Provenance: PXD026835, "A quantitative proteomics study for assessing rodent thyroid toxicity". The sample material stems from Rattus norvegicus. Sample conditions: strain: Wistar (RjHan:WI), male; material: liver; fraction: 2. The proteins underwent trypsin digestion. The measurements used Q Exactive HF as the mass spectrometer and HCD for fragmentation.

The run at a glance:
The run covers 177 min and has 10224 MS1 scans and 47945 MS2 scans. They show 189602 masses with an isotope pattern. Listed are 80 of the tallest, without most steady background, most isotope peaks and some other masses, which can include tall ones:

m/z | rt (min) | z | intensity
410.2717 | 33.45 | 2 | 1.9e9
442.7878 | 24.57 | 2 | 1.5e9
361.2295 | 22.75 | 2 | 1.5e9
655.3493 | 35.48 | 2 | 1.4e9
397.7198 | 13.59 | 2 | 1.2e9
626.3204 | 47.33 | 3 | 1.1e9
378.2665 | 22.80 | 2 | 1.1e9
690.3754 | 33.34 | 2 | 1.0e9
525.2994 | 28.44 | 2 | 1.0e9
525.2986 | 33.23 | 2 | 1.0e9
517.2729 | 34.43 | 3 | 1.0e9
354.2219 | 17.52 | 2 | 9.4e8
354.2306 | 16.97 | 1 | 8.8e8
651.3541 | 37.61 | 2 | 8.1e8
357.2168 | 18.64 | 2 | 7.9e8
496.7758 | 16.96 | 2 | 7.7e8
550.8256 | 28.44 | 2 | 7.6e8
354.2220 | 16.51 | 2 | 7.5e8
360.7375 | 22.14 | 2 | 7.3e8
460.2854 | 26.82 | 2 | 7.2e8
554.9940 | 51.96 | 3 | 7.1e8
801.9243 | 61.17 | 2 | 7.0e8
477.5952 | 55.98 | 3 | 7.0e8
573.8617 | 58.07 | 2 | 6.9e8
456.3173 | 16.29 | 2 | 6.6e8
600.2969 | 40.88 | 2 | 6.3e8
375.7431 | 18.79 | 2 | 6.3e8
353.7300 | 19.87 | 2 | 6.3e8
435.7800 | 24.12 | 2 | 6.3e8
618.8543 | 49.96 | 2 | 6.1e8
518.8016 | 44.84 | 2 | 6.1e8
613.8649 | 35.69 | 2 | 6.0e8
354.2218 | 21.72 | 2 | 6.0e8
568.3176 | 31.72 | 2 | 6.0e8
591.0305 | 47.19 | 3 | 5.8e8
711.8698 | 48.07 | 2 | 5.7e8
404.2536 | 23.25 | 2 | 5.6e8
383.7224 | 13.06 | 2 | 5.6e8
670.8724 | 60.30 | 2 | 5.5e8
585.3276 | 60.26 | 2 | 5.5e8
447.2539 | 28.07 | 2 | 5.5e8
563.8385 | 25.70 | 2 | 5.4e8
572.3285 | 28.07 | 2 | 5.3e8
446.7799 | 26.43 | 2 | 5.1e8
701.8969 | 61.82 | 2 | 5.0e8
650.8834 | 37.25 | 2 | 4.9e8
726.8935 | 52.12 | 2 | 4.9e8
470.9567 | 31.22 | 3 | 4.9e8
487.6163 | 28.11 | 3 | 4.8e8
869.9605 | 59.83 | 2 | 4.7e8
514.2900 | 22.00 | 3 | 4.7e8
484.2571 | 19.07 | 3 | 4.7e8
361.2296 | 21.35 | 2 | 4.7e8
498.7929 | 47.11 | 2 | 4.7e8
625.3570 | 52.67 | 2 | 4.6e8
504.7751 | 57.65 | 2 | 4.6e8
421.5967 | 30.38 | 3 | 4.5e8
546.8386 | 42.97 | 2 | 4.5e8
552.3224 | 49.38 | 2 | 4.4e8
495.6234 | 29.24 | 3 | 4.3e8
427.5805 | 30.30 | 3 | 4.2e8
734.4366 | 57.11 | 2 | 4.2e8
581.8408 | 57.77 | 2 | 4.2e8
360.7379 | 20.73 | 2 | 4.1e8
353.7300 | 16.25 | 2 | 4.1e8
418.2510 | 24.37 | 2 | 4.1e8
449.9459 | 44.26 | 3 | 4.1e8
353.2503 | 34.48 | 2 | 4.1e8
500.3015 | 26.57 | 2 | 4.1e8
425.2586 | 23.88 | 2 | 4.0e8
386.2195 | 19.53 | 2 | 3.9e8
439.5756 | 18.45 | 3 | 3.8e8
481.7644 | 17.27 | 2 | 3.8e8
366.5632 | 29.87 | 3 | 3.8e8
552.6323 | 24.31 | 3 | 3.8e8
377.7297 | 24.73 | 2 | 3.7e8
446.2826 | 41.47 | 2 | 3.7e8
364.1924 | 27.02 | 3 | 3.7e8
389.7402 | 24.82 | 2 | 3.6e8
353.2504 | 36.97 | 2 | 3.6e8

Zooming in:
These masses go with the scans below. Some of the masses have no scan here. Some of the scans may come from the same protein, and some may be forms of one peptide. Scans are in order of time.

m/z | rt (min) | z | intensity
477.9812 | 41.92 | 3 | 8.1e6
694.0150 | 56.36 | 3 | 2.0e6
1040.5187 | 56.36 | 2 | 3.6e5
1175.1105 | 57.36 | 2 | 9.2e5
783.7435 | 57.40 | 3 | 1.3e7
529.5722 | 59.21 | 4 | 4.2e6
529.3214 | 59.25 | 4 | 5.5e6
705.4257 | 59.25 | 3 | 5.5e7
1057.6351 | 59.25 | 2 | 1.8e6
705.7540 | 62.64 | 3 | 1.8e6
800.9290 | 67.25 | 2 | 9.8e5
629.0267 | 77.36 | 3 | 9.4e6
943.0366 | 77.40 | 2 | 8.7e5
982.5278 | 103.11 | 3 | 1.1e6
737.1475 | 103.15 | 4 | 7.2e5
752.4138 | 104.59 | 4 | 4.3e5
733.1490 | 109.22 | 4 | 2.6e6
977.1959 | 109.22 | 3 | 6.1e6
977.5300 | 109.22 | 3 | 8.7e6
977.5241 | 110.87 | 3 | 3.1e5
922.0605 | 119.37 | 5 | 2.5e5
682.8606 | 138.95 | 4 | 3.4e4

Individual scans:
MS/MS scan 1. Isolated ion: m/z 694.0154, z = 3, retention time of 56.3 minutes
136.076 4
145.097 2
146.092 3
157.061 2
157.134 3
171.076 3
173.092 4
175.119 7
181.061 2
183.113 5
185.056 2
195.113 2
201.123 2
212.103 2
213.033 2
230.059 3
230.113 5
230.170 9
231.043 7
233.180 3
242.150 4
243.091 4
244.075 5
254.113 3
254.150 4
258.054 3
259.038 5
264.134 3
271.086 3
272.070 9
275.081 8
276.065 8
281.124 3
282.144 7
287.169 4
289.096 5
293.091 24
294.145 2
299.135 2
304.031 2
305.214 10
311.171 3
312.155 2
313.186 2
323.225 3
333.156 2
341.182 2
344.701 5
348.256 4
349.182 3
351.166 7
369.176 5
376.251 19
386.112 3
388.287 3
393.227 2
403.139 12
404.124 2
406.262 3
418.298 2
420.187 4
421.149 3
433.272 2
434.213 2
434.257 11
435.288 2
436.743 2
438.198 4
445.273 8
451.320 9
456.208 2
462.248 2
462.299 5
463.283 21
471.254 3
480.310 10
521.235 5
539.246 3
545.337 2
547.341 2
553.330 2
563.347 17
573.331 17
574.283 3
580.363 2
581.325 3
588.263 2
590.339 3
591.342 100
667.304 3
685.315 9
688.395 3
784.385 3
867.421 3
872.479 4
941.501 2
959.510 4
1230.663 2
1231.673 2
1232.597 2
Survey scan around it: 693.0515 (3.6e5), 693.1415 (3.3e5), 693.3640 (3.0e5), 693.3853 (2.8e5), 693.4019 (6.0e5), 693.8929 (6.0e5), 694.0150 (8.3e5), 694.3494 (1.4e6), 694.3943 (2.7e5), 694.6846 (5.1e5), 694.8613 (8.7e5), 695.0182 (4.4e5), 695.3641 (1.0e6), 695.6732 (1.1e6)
Leading candidate: [TMTpro]-ASQPPSSSTQVTAIQC[Carbamidomethyl]N, probability 0.99
Ions assigned: 293.091 is y2, 421.149 is y3, 376.251 is b1, 463.283 is b2, 591.342 is b3, 688.395 is b4, 872.479 is b6, 959.510 is b7, 275.081 is y2-H2O, 276.065 is y2-NH3, 403.139 is y3-H2O, 404.124 is y3-NH3, 445.273 is b2-H2O, 573.331 is b3-H2O, 941.501 is b7-H2O, 348.256 is a1, 435.288 is a2, 563.347 is a3, 145.097 is TA-CO internal, 173.092 is TA internal, 183.113 is VT-H2O internal, 195.113 is PP internal, 201.123 is VT internal, 212.103 is TQ-H2O internal, 230.113 is TQ internal, 242.150 is IQ internal, 264.134 is PPS-H2O internal, 282.144 is PPS internal, 289.096 is QC[Carbamidomethyl] internal, 313.186 is AIQ internal, 369.176 is PPSS internal, 456.208 is PPSSS internal, 588.263 is PSSSTQ internal, 305.214 is tag ion

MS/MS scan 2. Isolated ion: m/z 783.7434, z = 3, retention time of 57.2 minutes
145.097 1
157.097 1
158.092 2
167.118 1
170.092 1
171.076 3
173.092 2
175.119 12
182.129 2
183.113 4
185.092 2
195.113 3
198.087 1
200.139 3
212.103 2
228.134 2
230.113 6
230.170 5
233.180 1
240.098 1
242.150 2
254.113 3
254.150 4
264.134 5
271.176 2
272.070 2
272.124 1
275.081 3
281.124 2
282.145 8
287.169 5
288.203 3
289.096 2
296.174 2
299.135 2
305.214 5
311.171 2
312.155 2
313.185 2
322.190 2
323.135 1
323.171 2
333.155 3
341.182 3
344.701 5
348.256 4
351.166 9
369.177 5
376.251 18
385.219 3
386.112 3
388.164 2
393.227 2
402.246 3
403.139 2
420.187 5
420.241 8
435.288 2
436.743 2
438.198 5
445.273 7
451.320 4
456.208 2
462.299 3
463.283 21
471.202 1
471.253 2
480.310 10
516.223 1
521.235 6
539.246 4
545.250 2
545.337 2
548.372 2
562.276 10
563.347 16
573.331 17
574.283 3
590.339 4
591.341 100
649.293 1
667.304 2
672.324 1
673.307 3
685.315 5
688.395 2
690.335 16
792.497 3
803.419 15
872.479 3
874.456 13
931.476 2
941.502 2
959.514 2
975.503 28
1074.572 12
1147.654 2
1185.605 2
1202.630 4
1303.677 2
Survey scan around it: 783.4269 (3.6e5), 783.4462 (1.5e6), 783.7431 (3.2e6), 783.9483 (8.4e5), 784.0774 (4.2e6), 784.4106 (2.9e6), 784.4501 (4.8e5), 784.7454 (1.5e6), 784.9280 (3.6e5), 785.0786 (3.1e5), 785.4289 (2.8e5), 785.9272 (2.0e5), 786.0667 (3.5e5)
Relative to scan 1, the neutral mass is about 269.18 Da heavier. Shared peaks include that scan's b1, b2, b3, b4, b6 and b7. Moved by the same mass: that scan's y2 to 562.276 (y4 here), y3 to 690.335 (y5 here).
Leading candidate: [TMTpro]-ASQPPSSSTQVTAIQC[Carbamidomethyl]NIR, probability 0.99
Ions assigned: 175.119 is y1, 288.203 is y2, 402.246 is y3, 562.276 is y4, 690.335 is y5, 803.419 is y6, 874.456 is y7, 975.503 is y8, 1074.572 is y9, 1202.630 is y10, 1303.677 is y11, 376.251 is b1, 463.283 is b2, 591.341 is b3, 688.395 is b4, 872.479 is b6, 959.514 is b7, 158.092 is y1-NH3, 271.176 is y2-NH3, 385.219 is y3-NH3, 545.250 is y4-NH3, 673.307 is y5-NH3, 1185.605 is y10-NH3, 445.273 is b2-H2O, 573.331 is b3-H2O, 941.502 is b7-H2O, 348.256 is a1, 435.288 is a2, 563.347 is a3, 145.097 is TA-CO internal, 157.097 is PS-CO internal, 167.118 is PP-CO internal, 173.092 is TA internal, 185.092 is PS internal, 195.113 is PP internal, 200.139 is QV-CO internal, 212.103 is TQ-H2O internal, 228.134 is QV internal, 230.113 is TQ internal, 242.150 is IQ internal, 254.113 is PSS-H2O internal, 264.134 is PPS-H2O internal, 272.124 is PSS internal, 275.081 is C[Carbamidomethyl]N internal, 282.145 is PPS internal, 289.096 is QC[Carbamidomethyl] internal, 313.185 is AIQ internal, 323.171 is QPP internal, 369.177 is PPSS internal, 388.164 is C[Carbamidomethyl]NI internal, 403.139 is QC[Carbamidomethyl]N internal, 456.208 is PPSSS internal, 516.223 is IQC[Carbamidomethyl]N internal, 305.214 is tag ion

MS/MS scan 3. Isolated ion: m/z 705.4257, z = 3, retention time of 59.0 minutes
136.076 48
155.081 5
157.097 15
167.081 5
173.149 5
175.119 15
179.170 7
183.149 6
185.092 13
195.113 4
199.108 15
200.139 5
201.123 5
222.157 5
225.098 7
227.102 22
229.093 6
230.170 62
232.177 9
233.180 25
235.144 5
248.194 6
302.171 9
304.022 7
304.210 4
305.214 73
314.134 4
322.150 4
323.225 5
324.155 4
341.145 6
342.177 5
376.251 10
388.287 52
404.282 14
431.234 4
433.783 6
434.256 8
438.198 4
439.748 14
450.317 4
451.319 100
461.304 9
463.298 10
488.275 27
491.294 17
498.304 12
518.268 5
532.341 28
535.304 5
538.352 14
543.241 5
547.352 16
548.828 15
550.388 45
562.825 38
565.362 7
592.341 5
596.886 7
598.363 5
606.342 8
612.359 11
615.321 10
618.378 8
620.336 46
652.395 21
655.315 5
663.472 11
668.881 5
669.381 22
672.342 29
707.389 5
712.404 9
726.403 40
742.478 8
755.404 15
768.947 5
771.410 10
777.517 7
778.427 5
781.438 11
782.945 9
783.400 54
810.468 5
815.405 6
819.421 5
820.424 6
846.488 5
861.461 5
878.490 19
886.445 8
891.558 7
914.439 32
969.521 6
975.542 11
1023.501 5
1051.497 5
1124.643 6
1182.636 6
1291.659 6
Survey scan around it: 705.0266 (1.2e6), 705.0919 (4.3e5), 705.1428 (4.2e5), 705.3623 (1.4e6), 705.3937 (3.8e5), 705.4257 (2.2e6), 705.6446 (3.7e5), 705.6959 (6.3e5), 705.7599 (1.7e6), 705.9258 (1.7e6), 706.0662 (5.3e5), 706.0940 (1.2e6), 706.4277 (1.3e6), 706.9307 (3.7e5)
Leading candidate: [TMTpro]-K[TMTpro]EEEVNNLVK[TMTpro], probability 0.99
Ions assigned: 451.319 is y1, 550.388 is y2, 663.472 is y3, 777.517 is y4, 891.558 is y5, 433.783 is b2²⁺, 498.304 is b3²⁺, 1124.643 is b4, 562.825 is b4²⁺, 612.359 is b5²⁺, 669.381 is b6²⁺, 726.403 is b7²⁺, 782.945 is b8²⁺, 342.177 is NNL internal, 305.214 is tag ion
Another precursor seems to contribute: [TMTpro]-WEYMHSPPENSK[TMTpro] [z=3] - 538.352 is y2, 620.336 is b2, 652.395 is y3, 781.438 is y4, 783.400 is b3, 878.490 is y5, 914.439 is b4, 975.542 is y6, 1051.497 is b5

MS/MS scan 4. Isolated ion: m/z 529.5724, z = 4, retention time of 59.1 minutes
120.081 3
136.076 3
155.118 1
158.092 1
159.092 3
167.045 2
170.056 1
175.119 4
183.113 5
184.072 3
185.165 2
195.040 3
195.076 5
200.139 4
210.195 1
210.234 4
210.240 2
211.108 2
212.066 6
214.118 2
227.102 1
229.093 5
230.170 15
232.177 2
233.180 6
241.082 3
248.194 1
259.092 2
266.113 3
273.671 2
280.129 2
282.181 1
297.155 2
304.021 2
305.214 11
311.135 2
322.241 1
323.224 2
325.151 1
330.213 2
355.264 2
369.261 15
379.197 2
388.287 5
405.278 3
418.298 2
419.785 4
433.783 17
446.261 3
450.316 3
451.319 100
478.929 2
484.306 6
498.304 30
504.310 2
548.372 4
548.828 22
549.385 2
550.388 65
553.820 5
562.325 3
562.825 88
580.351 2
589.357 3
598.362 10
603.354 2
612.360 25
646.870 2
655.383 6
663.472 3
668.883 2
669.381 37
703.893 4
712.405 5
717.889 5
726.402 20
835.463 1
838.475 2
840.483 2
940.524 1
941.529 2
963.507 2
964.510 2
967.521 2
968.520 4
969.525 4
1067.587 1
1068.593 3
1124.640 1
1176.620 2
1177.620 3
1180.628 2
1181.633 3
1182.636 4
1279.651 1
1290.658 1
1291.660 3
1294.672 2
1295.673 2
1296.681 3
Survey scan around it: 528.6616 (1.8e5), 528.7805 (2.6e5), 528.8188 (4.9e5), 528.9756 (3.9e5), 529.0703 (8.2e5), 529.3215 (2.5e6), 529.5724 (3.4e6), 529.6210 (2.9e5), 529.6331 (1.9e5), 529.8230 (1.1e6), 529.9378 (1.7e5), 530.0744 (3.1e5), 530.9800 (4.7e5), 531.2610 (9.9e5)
Leading candidate: [TMTpro]-K[TMTpro]EEEVNNLVK[TMTpro] via the M+1 peak, probability 0.99
Ions assigned: 451.319 is y1, 550.388 is y2, 663.472 is y3, 369.261 is b1²⁺, 433.783 is b2²⁺, 498.304 is b3²⁺, 1124.640 is b4, 562.825 is b4²⁺, 612.360 is b5²⁺, 669.381 is b6²⁺, 726.402 is b7²⁺, 553.820 is b4-H2O²⁺, 603.354 is b5-H2O²⁺, 717.889 is b7-NH3²⁺, 214.118 is VN internal, 229.093 is NN internal, 241.082 is EE-H2O internal, 259.092 is EE internal, 305.214 is tag ion

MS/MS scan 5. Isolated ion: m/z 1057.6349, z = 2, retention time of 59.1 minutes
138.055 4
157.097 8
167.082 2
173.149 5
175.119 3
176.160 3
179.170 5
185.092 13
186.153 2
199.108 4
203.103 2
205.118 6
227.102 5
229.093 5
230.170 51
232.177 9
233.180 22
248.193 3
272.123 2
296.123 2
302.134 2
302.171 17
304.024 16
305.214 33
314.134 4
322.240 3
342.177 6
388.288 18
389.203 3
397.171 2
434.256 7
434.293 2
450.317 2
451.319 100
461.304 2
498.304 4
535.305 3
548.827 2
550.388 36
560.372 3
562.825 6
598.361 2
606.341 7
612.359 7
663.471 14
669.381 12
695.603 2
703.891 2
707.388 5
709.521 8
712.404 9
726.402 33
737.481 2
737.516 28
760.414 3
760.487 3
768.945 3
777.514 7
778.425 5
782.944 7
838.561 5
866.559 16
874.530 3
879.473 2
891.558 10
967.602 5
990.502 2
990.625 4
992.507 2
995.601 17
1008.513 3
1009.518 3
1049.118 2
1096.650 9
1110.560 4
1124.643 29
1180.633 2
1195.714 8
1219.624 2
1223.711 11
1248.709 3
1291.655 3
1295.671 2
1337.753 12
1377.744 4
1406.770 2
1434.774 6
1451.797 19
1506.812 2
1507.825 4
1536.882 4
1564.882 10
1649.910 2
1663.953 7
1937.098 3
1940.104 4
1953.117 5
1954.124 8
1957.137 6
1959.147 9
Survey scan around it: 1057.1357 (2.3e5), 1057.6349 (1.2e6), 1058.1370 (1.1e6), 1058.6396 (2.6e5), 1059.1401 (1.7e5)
Same neutral mass as scan 3, at another charge and at about the same time. The peaks in common include scan 3's b6²⁺, b7²⁺, b8²⁺, y1, y2, y3, y4 and y5.
Leading candidate: [TMTpro]-K[TMTpro]EEEVNNLVK[TMTpro], probability 0.99
Ions assigned: 451.319 is y1, 550.388 is y2, 663.471 is y3, 777.514 is y4, 891.558 is y5, 990.625 is y6, 1248.709 is y8, 1377.744 is y9, 737.516 is b1, 866.559 is b2, 995.601 is b3, 1124.643 is b4, 1223.711 is b5, 612.359 is b5²⁺, 1337.753 is b6, 669.381 is b6²⁺, 1451.797 is b7, 726.402 is b7²⁺, 1564.882 is b8, 782.944 is b8²⁺, 1663.953 is b9, 434.293 is y1-NH3, 760.487 is y4-NH3, 874.530 is y5-NH3, 1434.774 is b7-NH3, 709.521 is a1, 838.561 is a2, 967.602 is a3, 1096.650 is a4, 1195.714 is a5, 1536.882 is a8, 1049.118 is parent-NH3²⁺, 229.093 is NN internal, 342.177 is NNL internal, 305.214 is tag ion

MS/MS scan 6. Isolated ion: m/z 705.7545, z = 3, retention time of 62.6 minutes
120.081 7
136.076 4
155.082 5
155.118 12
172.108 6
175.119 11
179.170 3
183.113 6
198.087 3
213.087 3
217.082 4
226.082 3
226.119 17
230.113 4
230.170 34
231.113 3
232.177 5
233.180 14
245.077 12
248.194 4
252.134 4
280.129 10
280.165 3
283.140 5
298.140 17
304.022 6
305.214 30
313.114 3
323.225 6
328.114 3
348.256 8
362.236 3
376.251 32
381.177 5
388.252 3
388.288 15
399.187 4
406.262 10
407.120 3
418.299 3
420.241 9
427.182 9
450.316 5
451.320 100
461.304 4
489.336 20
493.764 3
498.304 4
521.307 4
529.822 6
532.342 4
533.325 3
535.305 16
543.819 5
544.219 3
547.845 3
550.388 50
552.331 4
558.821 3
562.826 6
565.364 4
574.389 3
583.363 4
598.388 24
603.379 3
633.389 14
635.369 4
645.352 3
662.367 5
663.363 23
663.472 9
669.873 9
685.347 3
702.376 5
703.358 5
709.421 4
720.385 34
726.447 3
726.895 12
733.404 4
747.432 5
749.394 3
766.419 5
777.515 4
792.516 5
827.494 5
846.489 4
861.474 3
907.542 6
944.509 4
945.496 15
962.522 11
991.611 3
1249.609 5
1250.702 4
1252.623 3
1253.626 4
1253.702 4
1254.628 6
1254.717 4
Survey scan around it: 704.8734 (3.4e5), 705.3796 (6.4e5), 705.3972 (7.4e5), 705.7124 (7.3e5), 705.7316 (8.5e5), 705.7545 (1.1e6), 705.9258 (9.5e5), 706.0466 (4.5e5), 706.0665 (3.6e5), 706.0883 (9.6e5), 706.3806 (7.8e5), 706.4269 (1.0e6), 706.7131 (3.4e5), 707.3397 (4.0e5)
Against scan 3, this peptide measures about 0.99 Da heavier. Shared peaks include that scan's b3²⁺, b4²⁺, y1, y2, y3 and y4. Shifted by that mass, divided by the ion's charge: that scan's b6²⁺ to 669.873, b7²⁺ to 726.895.
Leading candidate: [TMTpro]-K[TMTpro]EEEVN[Deamidated]NLVK[TMTpro], probability 0.98
Ions assigned: 451.320 is y1, 550.388 is y2, 663.472 is y3, 777.515 is y4, 991.611 is y6, 498.304 is b3²⁺, 562.826 is b4²⁺, 669.873 is b6²⁺, 726.895 is b7²⁺, 305.214 is tag ion

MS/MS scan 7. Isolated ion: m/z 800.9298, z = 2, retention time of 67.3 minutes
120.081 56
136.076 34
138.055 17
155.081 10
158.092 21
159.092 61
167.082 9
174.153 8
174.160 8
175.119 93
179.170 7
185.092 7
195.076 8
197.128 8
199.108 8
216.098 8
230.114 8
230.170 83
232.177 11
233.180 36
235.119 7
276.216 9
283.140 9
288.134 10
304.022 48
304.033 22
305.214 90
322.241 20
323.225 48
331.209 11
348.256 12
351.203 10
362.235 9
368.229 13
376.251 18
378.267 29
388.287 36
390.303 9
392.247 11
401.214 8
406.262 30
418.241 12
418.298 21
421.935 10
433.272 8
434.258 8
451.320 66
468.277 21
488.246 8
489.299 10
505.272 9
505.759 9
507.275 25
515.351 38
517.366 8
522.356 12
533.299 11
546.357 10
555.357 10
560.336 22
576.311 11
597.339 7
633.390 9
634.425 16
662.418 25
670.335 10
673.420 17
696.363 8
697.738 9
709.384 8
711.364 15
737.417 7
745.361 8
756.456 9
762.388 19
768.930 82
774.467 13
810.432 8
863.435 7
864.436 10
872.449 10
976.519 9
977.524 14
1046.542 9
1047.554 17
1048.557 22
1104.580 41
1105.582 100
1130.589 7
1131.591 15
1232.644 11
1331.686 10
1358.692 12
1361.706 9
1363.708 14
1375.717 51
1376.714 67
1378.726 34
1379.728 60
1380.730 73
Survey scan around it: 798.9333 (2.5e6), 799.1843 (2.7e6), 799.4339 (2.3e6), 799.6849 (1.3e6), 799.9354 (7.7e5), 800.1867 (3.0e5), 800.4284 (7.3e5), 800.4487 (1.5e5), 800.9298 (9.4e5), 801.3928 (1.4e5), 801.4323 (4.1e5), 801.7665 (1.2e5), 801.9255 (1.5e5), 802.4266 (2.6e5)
Leading candidate: [TMTpro]-TM[Oxidation]ALTWASSGVR via the M+1 peak, probability 0.99
Ions assigned: 175.119 is y1, 331.209 is y3, 418.241 is y4, 505.272 is y5, 576.311 is y6, 762.388 is y7, 863.435 is y8, 976.519 is y9, 1047.554 is y10, 406.262 is b1, 737.417 is b4, 158.092 is y1-NH3, 401.214 is y4-NH3, 488.246 is y5-NH3, 745.361 is y7-NH3, 1130.589 is y11-CH4SO, 489.299 is b2-CH4SO, 560.336 is b3-CH4SO, 673.420 is b4-CH4SO, 774.467 is b5-CH4SO, 378.267 is a1, 159.092 is imm. W, 305.214 is tag ion, 864.436 is y8 M+1, 977.524 is y9 M+1, 1048.557 is y10 M+1, 1131.591 is y11-CH4SO M+1

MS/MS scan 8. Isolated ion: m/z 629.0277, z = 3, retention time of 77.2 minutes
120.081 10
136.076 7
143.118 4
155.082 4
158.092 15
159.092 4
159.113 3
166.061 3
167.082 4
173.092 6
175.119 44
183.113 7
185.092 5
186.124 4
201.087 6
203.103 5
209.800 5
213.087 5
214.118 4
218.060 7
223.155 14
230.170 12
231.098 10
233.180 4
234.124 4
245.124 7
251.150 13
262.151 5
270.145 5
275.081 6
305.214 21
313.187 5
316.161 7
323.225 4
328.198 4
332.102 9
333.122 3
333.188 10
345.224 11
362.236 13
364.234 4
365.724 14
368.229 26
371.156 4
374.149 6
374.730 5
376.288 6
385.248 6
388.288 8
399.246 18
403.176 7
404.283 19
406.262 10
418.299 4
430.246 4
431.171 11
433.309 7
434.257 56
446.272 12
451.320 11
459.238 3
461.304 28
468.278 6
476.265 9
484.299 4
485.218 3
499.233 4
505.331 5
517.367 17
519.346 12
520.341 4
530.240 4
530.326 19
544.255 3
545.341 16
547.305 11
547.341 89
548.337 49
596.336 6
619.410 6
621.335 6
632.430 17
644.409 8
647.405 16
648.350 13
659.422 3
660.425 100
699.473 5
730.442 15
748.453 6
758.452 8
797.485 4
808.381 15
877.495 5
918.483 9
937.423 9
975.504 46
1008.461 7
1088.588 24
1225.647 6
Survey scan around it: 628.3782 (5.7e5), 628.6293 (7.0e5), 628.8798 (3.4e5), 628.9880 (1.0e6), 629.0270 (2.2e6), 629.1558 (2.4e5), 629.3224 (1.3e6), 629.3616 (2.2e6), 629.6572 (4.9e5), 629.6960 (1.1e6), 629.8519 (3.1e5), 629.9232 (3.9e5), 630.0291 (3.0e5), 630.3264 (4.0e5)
Leading candidate: [TMTpro]-ELLHLGC[Carbamidomethyl]NVVIASR, probability 0.99
Ions assigned: 175.119 is y1, 262.151 is y2, 333.188 is y3, 446.272 is y4, 545.341 is y5, 644.409 is y6, 758.452 is y7, 918.483 is y8, 975.504 is y9, 1088.588 is y10, 1225.647 is y11, 434.257 is b1, 547.341 is b2, 660.425 is b3, 797.485 is b4, 399.246 is b4²⁺, 484.299 is b6²⁺, 621.335 is b8²⁺, 158.092 is y1-NH3, 245.124 is y2-NH3, 316.161 is y3-NH3, 406.262 is a1, 519.346 is a2, 632.430 is a3, 186.124 is NV-CO internal, 214.118 is NV internal, 218.060 is GC[Carbamidomethyl] internal, 223.155 is LH-CO internal, 251.150 is LH internal, 275.081 is C[Carbamidomethyl]N internal, 313.187 is NVV internal, 332.102 is GC[Carbamidomethyl]N internal, 364.234 is LLH internal, 374.149 is C[Carbamidomethyl]NV internal, 431.171 is GC[Carbamidomethyl]NV internal, 305.214 is tag ion

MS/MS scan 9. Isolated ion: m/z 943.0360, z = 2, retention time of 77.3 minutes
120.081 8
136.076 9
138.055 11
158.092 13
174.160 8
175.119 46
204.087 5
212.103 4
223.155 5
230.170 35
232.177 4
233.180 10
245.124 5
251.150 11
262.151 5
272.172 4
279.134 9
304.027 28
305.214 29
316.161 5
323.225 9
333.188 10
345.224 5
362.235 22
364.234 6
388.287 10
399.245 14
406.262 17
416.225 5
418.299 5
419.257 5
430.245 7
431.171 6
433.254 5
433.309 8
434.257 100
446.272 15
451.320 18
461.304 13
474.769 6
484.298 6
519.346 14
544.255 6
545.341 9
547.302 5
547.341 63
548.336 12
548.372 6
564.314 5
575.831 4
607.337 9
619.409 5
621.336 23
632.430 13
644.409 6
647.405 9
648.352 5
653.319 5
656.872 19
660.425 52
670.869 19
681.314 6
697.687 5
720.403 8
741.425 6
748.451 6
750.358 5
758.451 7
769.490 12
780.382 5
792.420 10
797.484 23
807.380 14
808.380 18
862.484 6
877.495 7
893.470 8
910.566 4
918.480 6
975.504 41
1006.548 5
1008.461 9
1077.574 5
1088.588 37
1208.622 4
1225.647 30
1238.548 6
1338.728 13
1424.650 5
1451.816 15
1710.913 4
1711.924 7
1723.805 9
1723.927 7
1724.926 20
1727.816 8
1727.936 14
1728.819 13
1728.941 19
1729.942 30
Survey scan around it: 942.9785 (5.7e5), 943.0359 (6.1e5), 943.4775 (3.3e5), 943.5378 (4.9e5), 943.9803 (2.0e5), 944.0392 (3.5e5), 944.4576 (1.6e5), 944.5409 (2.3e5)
The same neutral mass as scan 8, in a different charge state and at about the same time. Shared peaks include that scan's y4, y5, y6, y7, y8, y9, y10 and y11.
Leading candidate: [TMTpro]-ELLHLGC[Carbamidomethyl]NVVIASR, probability 0.99
Ions assigned: 175.119 is y1, 262.151 is y2, 333.188 is y3, 446.272 is y4, 545.341 is y5, 644.409 is y6, 758.451 is y7, 918.480 is y8, 975.504 is y9, 1088.588 is y10, 1225.647 is y11, 1338.728 is y12, 1451.816 is y13, 434.257 is b1, 547.341 is b2, 660.425 is b3, 797.484 is b4, 910.566 is b5, 564.314 is b7²⁺, 621.336 is b8²⁺, 670.869 is b9²⁺, 720.403 is b10²⁺, 158.092 is y1-NH3, 245.124 is y2-NH3, 316.161 is y3-NH3, 741.425 is y7-NH3, 1208.622 is y11-NH3, 406.262 is a1, 519.346 is a2, 632.430 is a3, 769.490 is a4, 223.155 is LH-CO internal, 251.150 is LH internal, 364.234 is LLH internal, 431.171 is GC[Carbamidomethyl]NV internal, 305.214 is tag ion
Another precursor seems to contribute: [TMTpro]-GVSVTEAEC[Carbamidomethyl]TAMGLR [z=2] - 345.224 is y3, 461.304 is b2, 547.302 is y5, 548.336 is b3, 647.405 is b4, 648.352 is y6, 748.451 is b5, 808.380 is y7, 877.495 is b6, 1008.461 is y9, 1077.574 is b8, 1238.548 is y11, 1424.650 is y13

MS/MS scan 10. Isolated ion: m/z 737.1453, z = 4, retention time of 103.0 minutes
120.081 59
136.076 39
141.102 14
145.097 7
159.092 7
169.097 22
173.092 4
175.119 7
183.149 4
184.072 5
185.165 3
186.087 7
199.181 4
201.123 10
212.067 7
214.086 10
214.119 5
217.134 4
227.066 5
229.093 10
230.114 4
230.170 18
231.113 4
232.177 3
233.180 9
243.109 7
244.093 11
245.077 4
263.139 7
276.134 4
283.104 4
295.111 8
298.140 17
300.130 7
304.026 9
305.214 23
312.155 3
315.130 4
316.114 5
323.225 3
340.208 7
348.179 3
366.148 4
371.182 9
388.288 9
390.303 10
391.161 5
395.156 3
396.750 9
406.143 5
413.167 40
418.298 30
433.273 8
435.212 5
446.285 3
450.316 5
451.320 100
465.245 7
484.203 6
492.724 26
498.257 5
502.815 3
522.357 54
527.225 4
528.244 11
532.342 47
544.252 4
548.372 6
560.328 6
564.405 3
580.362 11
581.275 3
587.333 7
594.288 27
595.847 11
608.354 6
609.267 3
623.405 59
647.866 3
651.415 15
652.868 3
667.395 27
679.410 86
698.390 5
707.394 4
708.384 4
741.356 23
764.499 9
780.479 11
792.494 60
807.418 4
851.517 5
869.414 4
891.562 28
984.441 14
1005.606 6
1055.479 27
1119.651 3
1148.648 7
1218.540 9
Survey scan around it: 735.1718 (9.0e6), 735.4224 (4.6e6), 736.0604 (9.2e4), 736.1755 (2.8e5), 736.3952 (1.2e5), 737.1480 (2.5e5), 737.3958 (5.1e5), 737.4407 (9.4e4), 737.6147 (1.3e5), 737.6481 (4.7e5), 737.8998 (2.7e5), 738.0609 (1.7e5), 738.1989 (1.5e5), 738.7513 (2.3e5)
Leading candidate: [TMTpro]-INFLVNNAGGQFM[Oxidation]APAEDITAK[TMTpro], probability 0.99
Ions assigned: 451.320 is y1, 522.357 is y2, 623.405 is y3, 851.517 is y5, 1148.648 is y8, 418.298 is b1, 532.342 is b2, 679.410 is b3, 792.494 is b4, 891.562 is b5, 1005.606 is b6, 1119.651 is b7, 390.303 is a1, 651.415 is a3, 764.499 is a4, 141.102 is AP-CO internal, 145.097 is TA-CO internal, 169.097 is AP internal, 173.092 is TA internal, 186.087 is NA internal, 214.119 is VN internal, 227.066 is ED-H2O internal, 229.093 is NN internal, 243.109 is NAG internal, 245.077 is ED internal, 276.134 is QF internal, 295.111 is FM[Oxidation] internal, 298.140 is PAE internal, 300.130 is NNA internal, 316.114 is AED internal, 366.148 is FM[Oxidation]A internal, 413.167 is PAED internal, 120.081 is imm. F, 305.214 is tag ion

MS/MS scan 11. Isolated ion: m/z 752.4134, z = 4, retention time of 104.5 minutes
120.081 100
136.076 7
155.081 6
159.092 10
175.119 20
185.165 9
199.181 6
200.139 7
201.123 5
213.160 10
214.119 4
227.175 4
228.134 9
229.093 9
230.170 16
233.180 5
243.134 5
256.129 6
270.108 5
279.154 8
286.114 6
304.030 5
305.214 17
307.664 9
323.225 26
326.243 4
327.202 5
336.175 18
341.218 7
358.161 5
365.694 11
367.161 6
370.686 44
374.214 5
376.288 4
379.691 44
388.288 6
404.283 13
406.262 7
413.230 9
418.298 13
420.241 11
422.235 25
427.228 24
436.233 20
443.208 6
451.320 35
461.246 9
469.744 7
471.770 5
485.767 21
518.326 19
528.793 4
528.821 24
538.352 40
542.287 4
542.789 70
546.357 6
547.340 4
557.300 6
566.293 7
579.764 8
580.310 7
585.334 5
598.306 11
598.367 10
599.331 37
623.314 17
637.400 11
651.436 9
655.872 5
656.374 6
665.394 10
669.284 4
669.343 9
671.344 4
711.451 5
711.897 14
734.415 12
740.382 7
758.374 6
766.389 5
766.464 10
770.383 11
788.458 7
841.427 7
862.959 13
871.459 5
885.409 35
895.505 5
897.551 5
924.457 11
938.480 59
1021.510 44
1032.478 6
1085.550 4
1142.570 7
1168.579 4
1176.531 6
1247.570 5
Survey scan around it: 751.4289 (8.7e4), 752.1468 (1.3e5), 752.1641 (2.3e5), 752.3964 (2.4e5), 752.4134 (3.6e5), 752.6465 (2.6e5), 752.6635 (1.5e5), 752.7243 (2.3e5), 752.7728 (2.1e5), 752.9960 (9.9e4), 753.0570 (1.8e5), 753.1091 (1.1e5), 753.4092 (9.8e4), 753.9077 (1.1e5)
Leading candidate: [TMTpro]-DHGGSIVNIIVLLNNGFPTAAHSGAAR via the M+1 peak, probability 0.98
Ions assigned: 175.119 is y1, 374.214 is y4, 461.246 is y5, 598.306 is y6, 669.343 is y7, 740.382 is y8, 841.427 is y9, 938.480 is y10, 469.744 is y10²⁺, 1085.550 is y11, 1142.570 is y12, 420.241 is b1, 557.300 is b2, 279.154 is b2²⁺, 307.664 is b3²⁺, 671.344 is b4, 336.175 is b4²⁺, 758.374 is b5, 379.691 is b5²⁺, 871.459 is b6, 436.233 is b6²⁺, 485.767 is b7²⁺, 542.789 is b8²⁺, 599.331 is b9²⁺, 655.872 is b10²⁺, 370.686 is b5-H2O²⁺, 427.228 is b6-H2O²⁺, 185.165 is IV-CO internal, 199.181 is II-CO internal, 200.139 is NI-CO internal, 201.123 is SI internal, 213.160 is IV internal, 214.119 is VN internal, 227.175 is II internal, 228.134 is NI internal, 229.093 is NN internal, 286.114 is NNG internal, 326.243 is IIV internal, 327.202 is IVN internal, 341.218 is NII internal, 120.081 is imm. F, 305.214 is tag ion, 656.374 is b10²⁺ M+1

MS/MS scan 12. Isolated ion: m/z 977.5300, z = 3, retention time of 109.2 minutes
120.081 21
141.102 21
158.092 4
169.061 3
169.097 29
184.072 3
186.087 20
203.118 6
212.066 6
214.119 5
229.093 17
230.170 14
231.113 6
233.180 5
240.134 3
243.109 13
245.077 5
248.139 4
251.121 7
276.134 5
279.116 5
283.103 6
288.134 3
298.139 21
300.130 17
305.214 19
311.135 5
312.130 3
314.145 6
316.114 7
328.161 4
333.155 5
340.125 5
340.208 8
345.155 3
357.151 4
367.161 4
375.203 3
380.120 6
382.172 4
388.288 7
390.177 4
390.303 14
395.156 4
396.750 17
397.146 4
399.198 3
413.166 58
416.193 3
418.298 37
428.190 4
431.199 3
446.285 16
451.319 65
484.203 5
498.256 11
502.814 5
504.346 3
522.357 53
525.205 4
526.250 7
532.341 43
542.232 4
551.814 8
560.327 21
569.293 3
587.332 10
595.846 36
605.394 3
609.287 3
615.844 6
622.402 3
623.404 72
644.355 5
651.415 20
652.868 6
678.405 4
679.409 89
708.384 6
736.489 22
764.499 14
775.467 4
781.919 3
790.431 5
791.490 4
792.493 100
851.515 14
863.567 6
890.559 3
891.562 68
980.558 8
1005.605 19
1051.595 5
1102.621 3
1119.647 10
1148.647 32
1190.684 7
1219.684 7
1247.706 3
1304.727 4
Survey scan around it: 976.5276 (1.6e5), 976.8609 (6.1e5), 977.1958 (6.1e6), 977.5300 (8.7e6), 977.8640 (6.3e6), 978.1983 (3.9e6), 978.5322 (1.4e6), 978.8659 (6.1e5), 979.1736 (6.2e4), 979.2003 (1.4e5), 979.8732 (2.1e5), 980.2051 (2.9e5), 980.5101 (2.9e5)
Leading candidate: [TMTpro]-INFLVNNAGGQFMAPAEDITAK[TMTpro] via the M+1 peak, probability 0.99
Ions assigned: 451.319 is y1, 522.357 is y2, 623.404 is y3, 736.489 is y4, 851.515 is y5, 980.558 is y6, 1051.595 is y7, 1148.647 is y8, 1219.684 is y9, 418.298 is b1, 532.341 is b2, 679.409 is b3, 792.493 is b4, 891.562 is b5, 1005.605 is b6, 1119.647 is b7, 1190.684 is b8, 1247.706 is b9, 1304.727 is b10, 605.394 is y3-H2O, 775.467 is b4-NH3, 1102.621 is b7-NH3, 390.303 is a1, 504.346 is a2, 651.415 is a3, 764.499 is a4, 863.567 is a5, 141.102 is AP-CO internal, 158.092 is NA-CO internal, 169.097 is AP internal, 186.087 is NA internal, 214.119 is VN internal, 229.093 is NN internal, 240.134 is APA internal, 243.109 is NAG internal, 245.077 is ED internal, 248.139 is QF-CO internal, 251.121 is FM-CO internal, 276.134 is QF internal, 279.116 is FM internal, 298.139 is PAE internal, 300.130 is NNA internal, 314.145 is AGGQ internal, 316.114 is AED internal, 328.161 is VNN internal, 333.155 is GQF internal, 357.151 is NNAG internal, 375.203 is NFL internal, 390.177 is GGQF internal, 399.198 is VNNA internal, 413.166 is PAED internal, 526.250 is PAEDI internal, 120.081 is imm. F, 305.214 is tag ion

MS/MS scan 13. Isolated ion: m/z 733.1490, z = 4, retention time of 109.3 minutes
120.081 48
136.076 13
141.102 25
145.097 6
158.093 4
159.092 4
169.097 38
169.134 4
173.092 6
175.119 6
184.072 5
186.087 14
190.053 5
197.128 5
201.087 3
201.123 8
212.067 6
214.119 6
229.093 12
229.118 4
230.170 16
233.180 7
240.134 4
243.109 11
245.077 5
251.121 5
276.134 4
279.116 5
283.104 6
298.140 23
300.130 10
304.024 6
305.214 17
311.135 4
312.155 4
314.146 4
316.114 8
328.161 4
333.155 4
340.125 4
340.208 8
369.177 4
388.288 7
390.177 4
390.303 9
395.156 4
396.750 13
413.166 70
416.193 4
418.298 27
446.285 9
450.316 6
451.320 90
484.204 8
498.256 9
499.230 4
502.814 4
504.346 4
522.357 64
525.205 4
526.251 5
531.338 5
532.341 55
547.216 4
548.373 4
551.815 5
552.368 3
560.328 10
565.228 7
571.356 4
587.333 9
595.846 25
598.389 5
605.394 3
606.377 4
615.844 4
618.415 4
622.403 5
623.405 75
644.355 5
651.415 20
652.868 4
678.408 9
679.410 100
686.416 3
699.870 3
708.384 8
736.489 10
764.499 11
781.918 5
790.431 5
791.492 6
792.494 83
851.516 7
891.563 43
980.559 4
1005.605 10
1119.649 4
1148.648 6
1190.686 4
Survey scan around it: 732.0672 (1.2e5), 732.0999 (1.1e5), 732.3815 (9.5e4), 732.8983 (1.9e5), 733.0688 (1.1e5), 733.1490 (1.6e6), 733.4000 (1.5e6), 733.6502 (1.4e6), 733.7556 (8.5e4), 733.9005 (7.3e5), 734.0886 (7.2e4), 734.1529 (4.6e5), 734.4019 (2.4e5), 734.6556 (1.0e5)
Relative to scan 10, the neutral mass is about 15.99 Da lighter. The peaks in common include scan 10's b5, b6, b7, y1, y2, y3, y5 and y8.
Leading candidate: [TMTpro]-INFLVNNAGGQFMAPAEDITAK[TMTpro], probability 0.99
Ions assigned: 451.320 is y1, 522.357 is y2, 623.405 is y3, 736.489 is y4, 851.516 is y5, 980.559 is y6, 1148.648 is y8, 418.298 is b1, 532.341 is b2, 679.410 is b3, 792.494 is b4, 891.563 is b5, 1005.605 is b6, 1119.649 is b7, 1190.686 is b8, 605.394 is y3-H2O, 606.377 is y3-NH3, 390.303 is a1, 504.346 is a2, 651.415 is a3, 764.499 is a4, 141.102 is AP-CO internal, 145.097 is TA-CO internal, 158.093 is NA-CO internal, 169.097 is AP internal, 173.092 is TA internal, 186.087 is NA internal, 201.087 is AE internal, 201.123 is DI-CO internal, 214.119 is VN internal, 229.093 is NN internal, 229.118 is DI internal, 240.134 is APA internal, 243.109 is NAG internal, 245.077 is ED internal, 251.121 is FM-CO internal, 276.134 is QF internal, 279.116 is FM internal, 298.140 is PAE internal, 300.130 is NNA internal, 314.146 is AGGQ internal, 316.114 is AED internal, 328.161 is VNN internal, 333.155 is GQF internal, 369.177 is APAE internal, 390.177 is GGQF internal, 413.166 is PAED internal, 526.251 is PAEDI internal, 120.081 is imm. F, 305.214 is tag ion

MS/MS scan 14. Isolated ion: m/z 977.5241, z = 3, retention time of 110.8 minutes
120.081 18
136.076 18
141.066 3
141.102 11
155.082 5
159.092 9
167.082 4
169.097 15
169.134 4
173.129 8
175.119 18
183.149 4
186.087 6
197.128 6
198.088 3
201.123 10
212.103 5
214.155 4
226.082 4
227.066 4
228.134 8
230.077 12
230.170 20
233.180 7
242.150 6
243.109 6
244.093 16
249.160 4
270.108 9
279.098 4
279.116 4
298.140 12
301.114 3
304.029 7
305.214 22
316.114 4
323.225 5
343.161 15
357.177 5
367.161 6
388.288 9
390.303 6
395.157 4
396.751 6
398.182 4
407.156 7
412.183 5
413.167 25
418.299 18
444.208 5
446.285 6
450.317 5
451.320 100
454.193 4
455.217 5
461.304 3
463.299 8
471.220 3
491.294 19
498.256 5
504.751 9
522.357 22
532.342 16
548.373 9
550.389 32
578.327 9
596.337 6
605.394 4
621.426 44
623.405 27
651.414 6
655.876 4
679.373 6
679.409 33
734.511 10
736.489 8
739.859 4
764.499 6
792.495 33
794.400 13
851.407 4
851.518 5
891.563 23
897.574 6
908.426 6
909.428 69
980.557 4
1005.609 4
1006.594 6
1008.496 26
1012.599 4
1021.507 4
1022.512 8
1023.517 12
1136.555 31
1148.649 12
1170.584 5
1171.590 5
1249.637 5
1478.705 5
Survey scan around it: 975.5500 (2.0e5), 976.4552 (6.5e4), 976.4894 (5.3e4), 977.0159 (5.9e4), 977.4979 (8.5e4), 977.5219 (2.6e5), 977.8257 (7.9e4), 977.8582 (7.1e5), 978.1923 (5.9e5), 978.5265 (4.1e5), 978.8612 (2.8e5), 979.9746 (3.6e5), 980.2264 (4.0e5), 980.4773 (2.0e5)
Compared with scan 13, this peptide measures about 0.98 Da heavier. The peaks in common include that scan's b5, y1, y2, y3, y4, y5, y6 and y8. Moved by the same mass: scan 13's b6 to 1006.594.
Leading candidate: [TMTpro]-INFLVN[Deamidated]NAGGQFMAPAEDITAK[TMTpro], probability 0.55; alternatively [TMTpro]-INFLVNN[Deamidated]AGGQFMAPAEDITAK[TMTpro], probability 0.40
The fragments leave the site open.
Ions assigned for the first candidate: 451.320 is y1, 522.357 is y2, 623.405 is y3, 736.489 is y4, 851.518 is y5, 980.557 is y6, 1148.649 is y8, 418.299 is b1, 532.342 is b2, 679.409 is b3, 792.495 is b4, 891.563 is b5, 1006.594 is b6, 605.394 is y3-H2O, 390.303 is a1, 651.414 is a3, 764.499 is a4, 186.087 is AGG internal, 243.109 is NAG internal, 298.140 is PAE internal, 301.114 is N[Deamidated]NA internal, 316.114 is AED internal, 413.167 is PAED internal, 120.081 is imm. F, 305.214 is tag ion

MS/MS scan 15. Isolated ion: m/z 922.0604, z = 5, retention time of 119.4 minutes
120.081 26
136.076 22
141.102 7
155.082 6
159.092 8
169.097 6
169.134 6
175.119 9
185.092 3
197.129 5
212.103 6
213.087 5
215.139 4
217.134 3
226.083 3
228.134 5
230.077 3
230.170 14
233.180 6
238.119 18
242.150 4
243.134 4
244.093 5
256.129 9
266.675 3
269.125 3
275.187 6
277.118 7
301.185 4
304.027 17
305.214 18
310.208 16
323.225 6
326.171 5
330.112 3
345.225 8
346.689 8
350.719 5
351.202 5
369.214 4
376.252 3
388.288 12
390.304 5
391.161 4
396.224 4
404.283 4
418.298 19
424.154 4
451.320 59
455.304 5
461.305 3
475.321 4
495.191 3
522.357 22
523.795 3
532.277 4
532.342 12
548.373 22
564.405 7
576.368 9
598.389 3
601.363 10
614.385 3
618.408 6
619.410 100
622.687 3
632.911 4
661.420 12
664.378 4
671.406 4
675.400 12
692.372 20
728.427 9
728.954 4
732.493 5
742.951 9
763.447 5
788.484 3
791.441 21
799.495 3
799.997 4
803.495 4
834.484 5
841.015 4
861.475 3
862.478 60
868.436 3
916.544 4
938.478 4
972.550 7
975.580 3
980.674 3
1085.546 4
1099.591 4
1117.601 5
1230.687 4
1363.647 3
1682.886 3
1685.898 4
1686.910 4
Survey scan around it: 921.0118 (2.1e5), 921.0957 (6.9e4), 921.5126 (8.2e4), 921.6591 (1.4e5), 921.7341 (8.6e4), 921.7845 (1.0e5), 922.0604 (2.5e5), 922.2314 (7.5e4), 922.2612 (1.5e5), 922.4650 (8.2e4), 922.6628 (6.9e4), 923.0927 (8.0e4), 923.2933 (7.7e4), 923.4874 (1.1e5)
Leading candidate: [TMTpro]-INC[Carbamidomethyl]VAPGTIYSQTAVDNYGELGQTMFEM[Oxidation]AFENIPAK[TMTpro] via the M+2 peak, probability 0.60; alternatively [TMTpro]-INC[Carbamidomethyl]VAPGTIYSQTAVDNYGELGQTM[Oxidation]FEMAFENIPAK[TMTpro] via the M+2 peak, probability 0.25
The fragments leave the site open.
Ions assigned for the first candidate: 451.320 is y1, 522.357 is y2, 619.410 is y3, 310.208 is y3²⁺, 732.493 is y4, 975.580 is y6, 418.298 is b1, 532.342 is b2, 692.372 is b3, 791.441 is b4, 862.478 is b5, 1117.601 is b8, 1230.687 is b9, 1099.591 is b8-H2O, 390.304 is a1, 664.378 is a3, 763.447 is a4, 834.484 is a5, 141.102 is AP-CO internal, 155.082 is PG internal, 169.097 is AP internal, 197.129 is TI-H2O internal, 215.139 is TI internal, 226.083 is EN-H2O internal, 228.134 is NI internal, 230.077 is DN internal, 238.119 is PGT-H2O internal, 243.134 is EL internal, 244.093 is EN internal, 256.129 is PGT internal, 277.118 is FE internal, 369.214 is PGTI internal, 391.161 is FEN internal, 396.224 is NIPA internal, 424.154 is FEM[Oxidation] internal, 495.191 is FEM[Oxidation]A internal, 532.277 is PGTIY internal, 120.081 is imm. F, 136.076 is imm. Y, 305.214 is tag ion

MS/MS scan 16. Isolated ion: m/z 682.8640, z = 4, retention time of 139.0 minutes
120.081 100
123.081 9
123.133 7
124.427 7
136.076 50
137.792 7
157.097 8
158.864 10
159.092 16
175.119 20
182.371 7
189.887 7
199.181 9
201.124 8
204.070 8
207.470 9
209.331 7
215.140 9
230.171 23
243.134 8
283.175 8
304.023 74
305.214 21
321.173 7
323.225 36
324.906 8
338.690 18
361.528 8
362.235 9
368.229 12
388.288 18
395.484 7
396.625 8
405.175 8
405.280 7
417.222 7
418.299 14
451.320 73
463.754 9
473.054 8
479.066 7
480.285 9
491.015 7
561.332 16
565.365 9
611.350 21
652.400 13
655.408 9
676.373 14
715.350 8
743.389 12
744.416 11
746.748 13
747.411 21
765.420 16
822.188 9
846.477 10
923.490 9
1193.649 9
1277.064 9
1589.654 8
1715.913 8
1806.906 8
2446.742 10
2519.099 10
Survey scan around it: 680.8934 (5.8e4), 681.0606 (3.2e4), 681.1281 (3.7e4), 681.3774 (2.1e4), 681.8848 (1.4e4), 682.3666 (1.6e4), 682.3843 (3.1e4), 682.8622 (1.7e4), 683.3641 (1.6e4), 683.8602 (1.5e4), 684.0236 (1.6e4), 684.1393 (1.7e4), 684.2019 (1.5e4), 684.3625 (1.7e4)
Leading candidate: [TMTpro]-GWQAVIETNLTGTFYMC[Carbamidomethyl]K[TMTpro] via the M+1 peak, probability 0.70
Ions assigned: 451.320 is y1, 611.350 is y2, 362.235 is b1, 676.373 is b3, 747.411 is b4, 846.477 is b5, 120.081 is imm. F, 136.076 is imm. Y, 159.092 is imm. W, 305.214 is tag ion

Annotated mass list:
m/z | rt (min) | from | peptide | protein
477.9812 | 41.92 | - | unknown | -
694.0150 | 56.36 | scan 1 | [TMTpro]-ASQPPSSSTQVTAIQC[Carbamidomethyl]N | Pecr
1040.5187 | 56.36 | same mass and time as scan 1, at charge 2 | [TMTpro]-ASQPPSSSTQVTAIQC[Carbamidomethyl]N | Pecr
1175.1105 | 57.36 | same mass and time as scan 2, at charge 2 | [TMTpro]-ASQPPSSSTQVTAIQC[Carbamidomethyl]NIR | Pecr
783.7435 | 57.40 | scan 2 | [TMTpro]-ASQPPSSSTQVTAIQC[Carbamidomethyl]NIR | Pecr
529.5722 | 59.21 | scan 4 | [TMTpro]-K[TMTpro]EEEVNNLVK[TMTpro] via the M+1 peak | Pecr
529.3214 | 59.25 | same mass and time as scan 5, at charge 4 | [TMTpro]-K[TMTpro]EEEVNNLVK[TMTpro] | Pecr
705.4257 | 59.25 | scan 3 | [TMTpro]-K[TMTpro]EEEVNNLVK[TMTpro] | Pecr
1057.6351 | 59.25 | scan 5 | [TMTpro]-K[TMTpro]EEEVNNLVK[TMTpro] | Pecr
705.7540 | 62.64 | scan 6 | [TMTpro]-K[TMTpro]EEEVN[Deamidated]NLVK[TMTpro] | Pecr
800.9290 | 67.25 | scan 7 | [TMTpro]-TM[Oxidation]ALTWASSGVR via the M+1 peak | Pecr
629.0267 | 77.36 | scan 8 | [TMTpro]-ELLHLGC[Carbamidomethyl]NVVIASR | Pecr
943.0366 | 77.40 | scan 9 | [TMTpro]-ELLHLGC[Carbamidomethyl]NVVIASR | Pecr
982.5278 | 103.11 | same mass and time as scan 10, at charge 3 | [TMTpro]-INFLVNNAGGQFM[Oxidation]APAEDITAK[TMTpro] | Pecr
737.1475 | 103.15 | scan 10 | [TMTpro]-INFLVNNAGGQFM[Oxidation]APAEDITAK[TMTpro] | Pecr
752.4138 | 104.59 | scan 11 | [TMTpro]-DHGGSIVNIIVLLNNGFPTAAHSGAAR via the M+1 peak | Pecr
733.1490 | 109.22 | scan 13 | [TMTpro]-INFLVNNAGGQFMAPAEDITAK[TMTpro] | Pecr
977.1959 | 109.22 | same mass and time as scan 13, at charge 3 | [TMTpro]-INFLVNNAGGQFMAPAEDITAK[TMTpro] | Pecr
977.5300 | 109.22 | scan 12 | [TMTpro]-INFLVNNAGGQFMAPAEDITAK[TMTpro] via the M+1 peak | Pecr
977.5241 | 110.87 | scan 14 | [TMTpro]-INFLVN[Deamidated]NAGGQFMAPAEDITAK[TMTpro] (site uncertain) | Pecr
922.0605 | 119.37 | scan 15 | [TMTpro]-INC[Carbamidomethyl]VAPGTIYSQTAVDNYGELGQTMFEM[Oxidation]AFENIPAK[TMTpro] via the M+2 peak (site uncertain) | Pecr
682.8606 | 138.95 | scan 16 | [TMTpro]-GWQAVIETNLTGTFYMC[Carbamidomethyl]K[TMTpro] via the M+1 peak (uncertain) | Pecr, if the peptide is right

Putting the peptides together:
- Scans 1, 2, 3, 4, 5, 6, 7, 8, 9, 10, 11, 12, 13, 14 and 15: 8 peptides of Peroxisomal trans-2-enoyl-CoA reductase (Pecr, Q9WVK3). These scans cover residues 37-50, 64-92, 101-122, 149-175 and 184-231 of its 303 residues. Scan 16 may belong here too.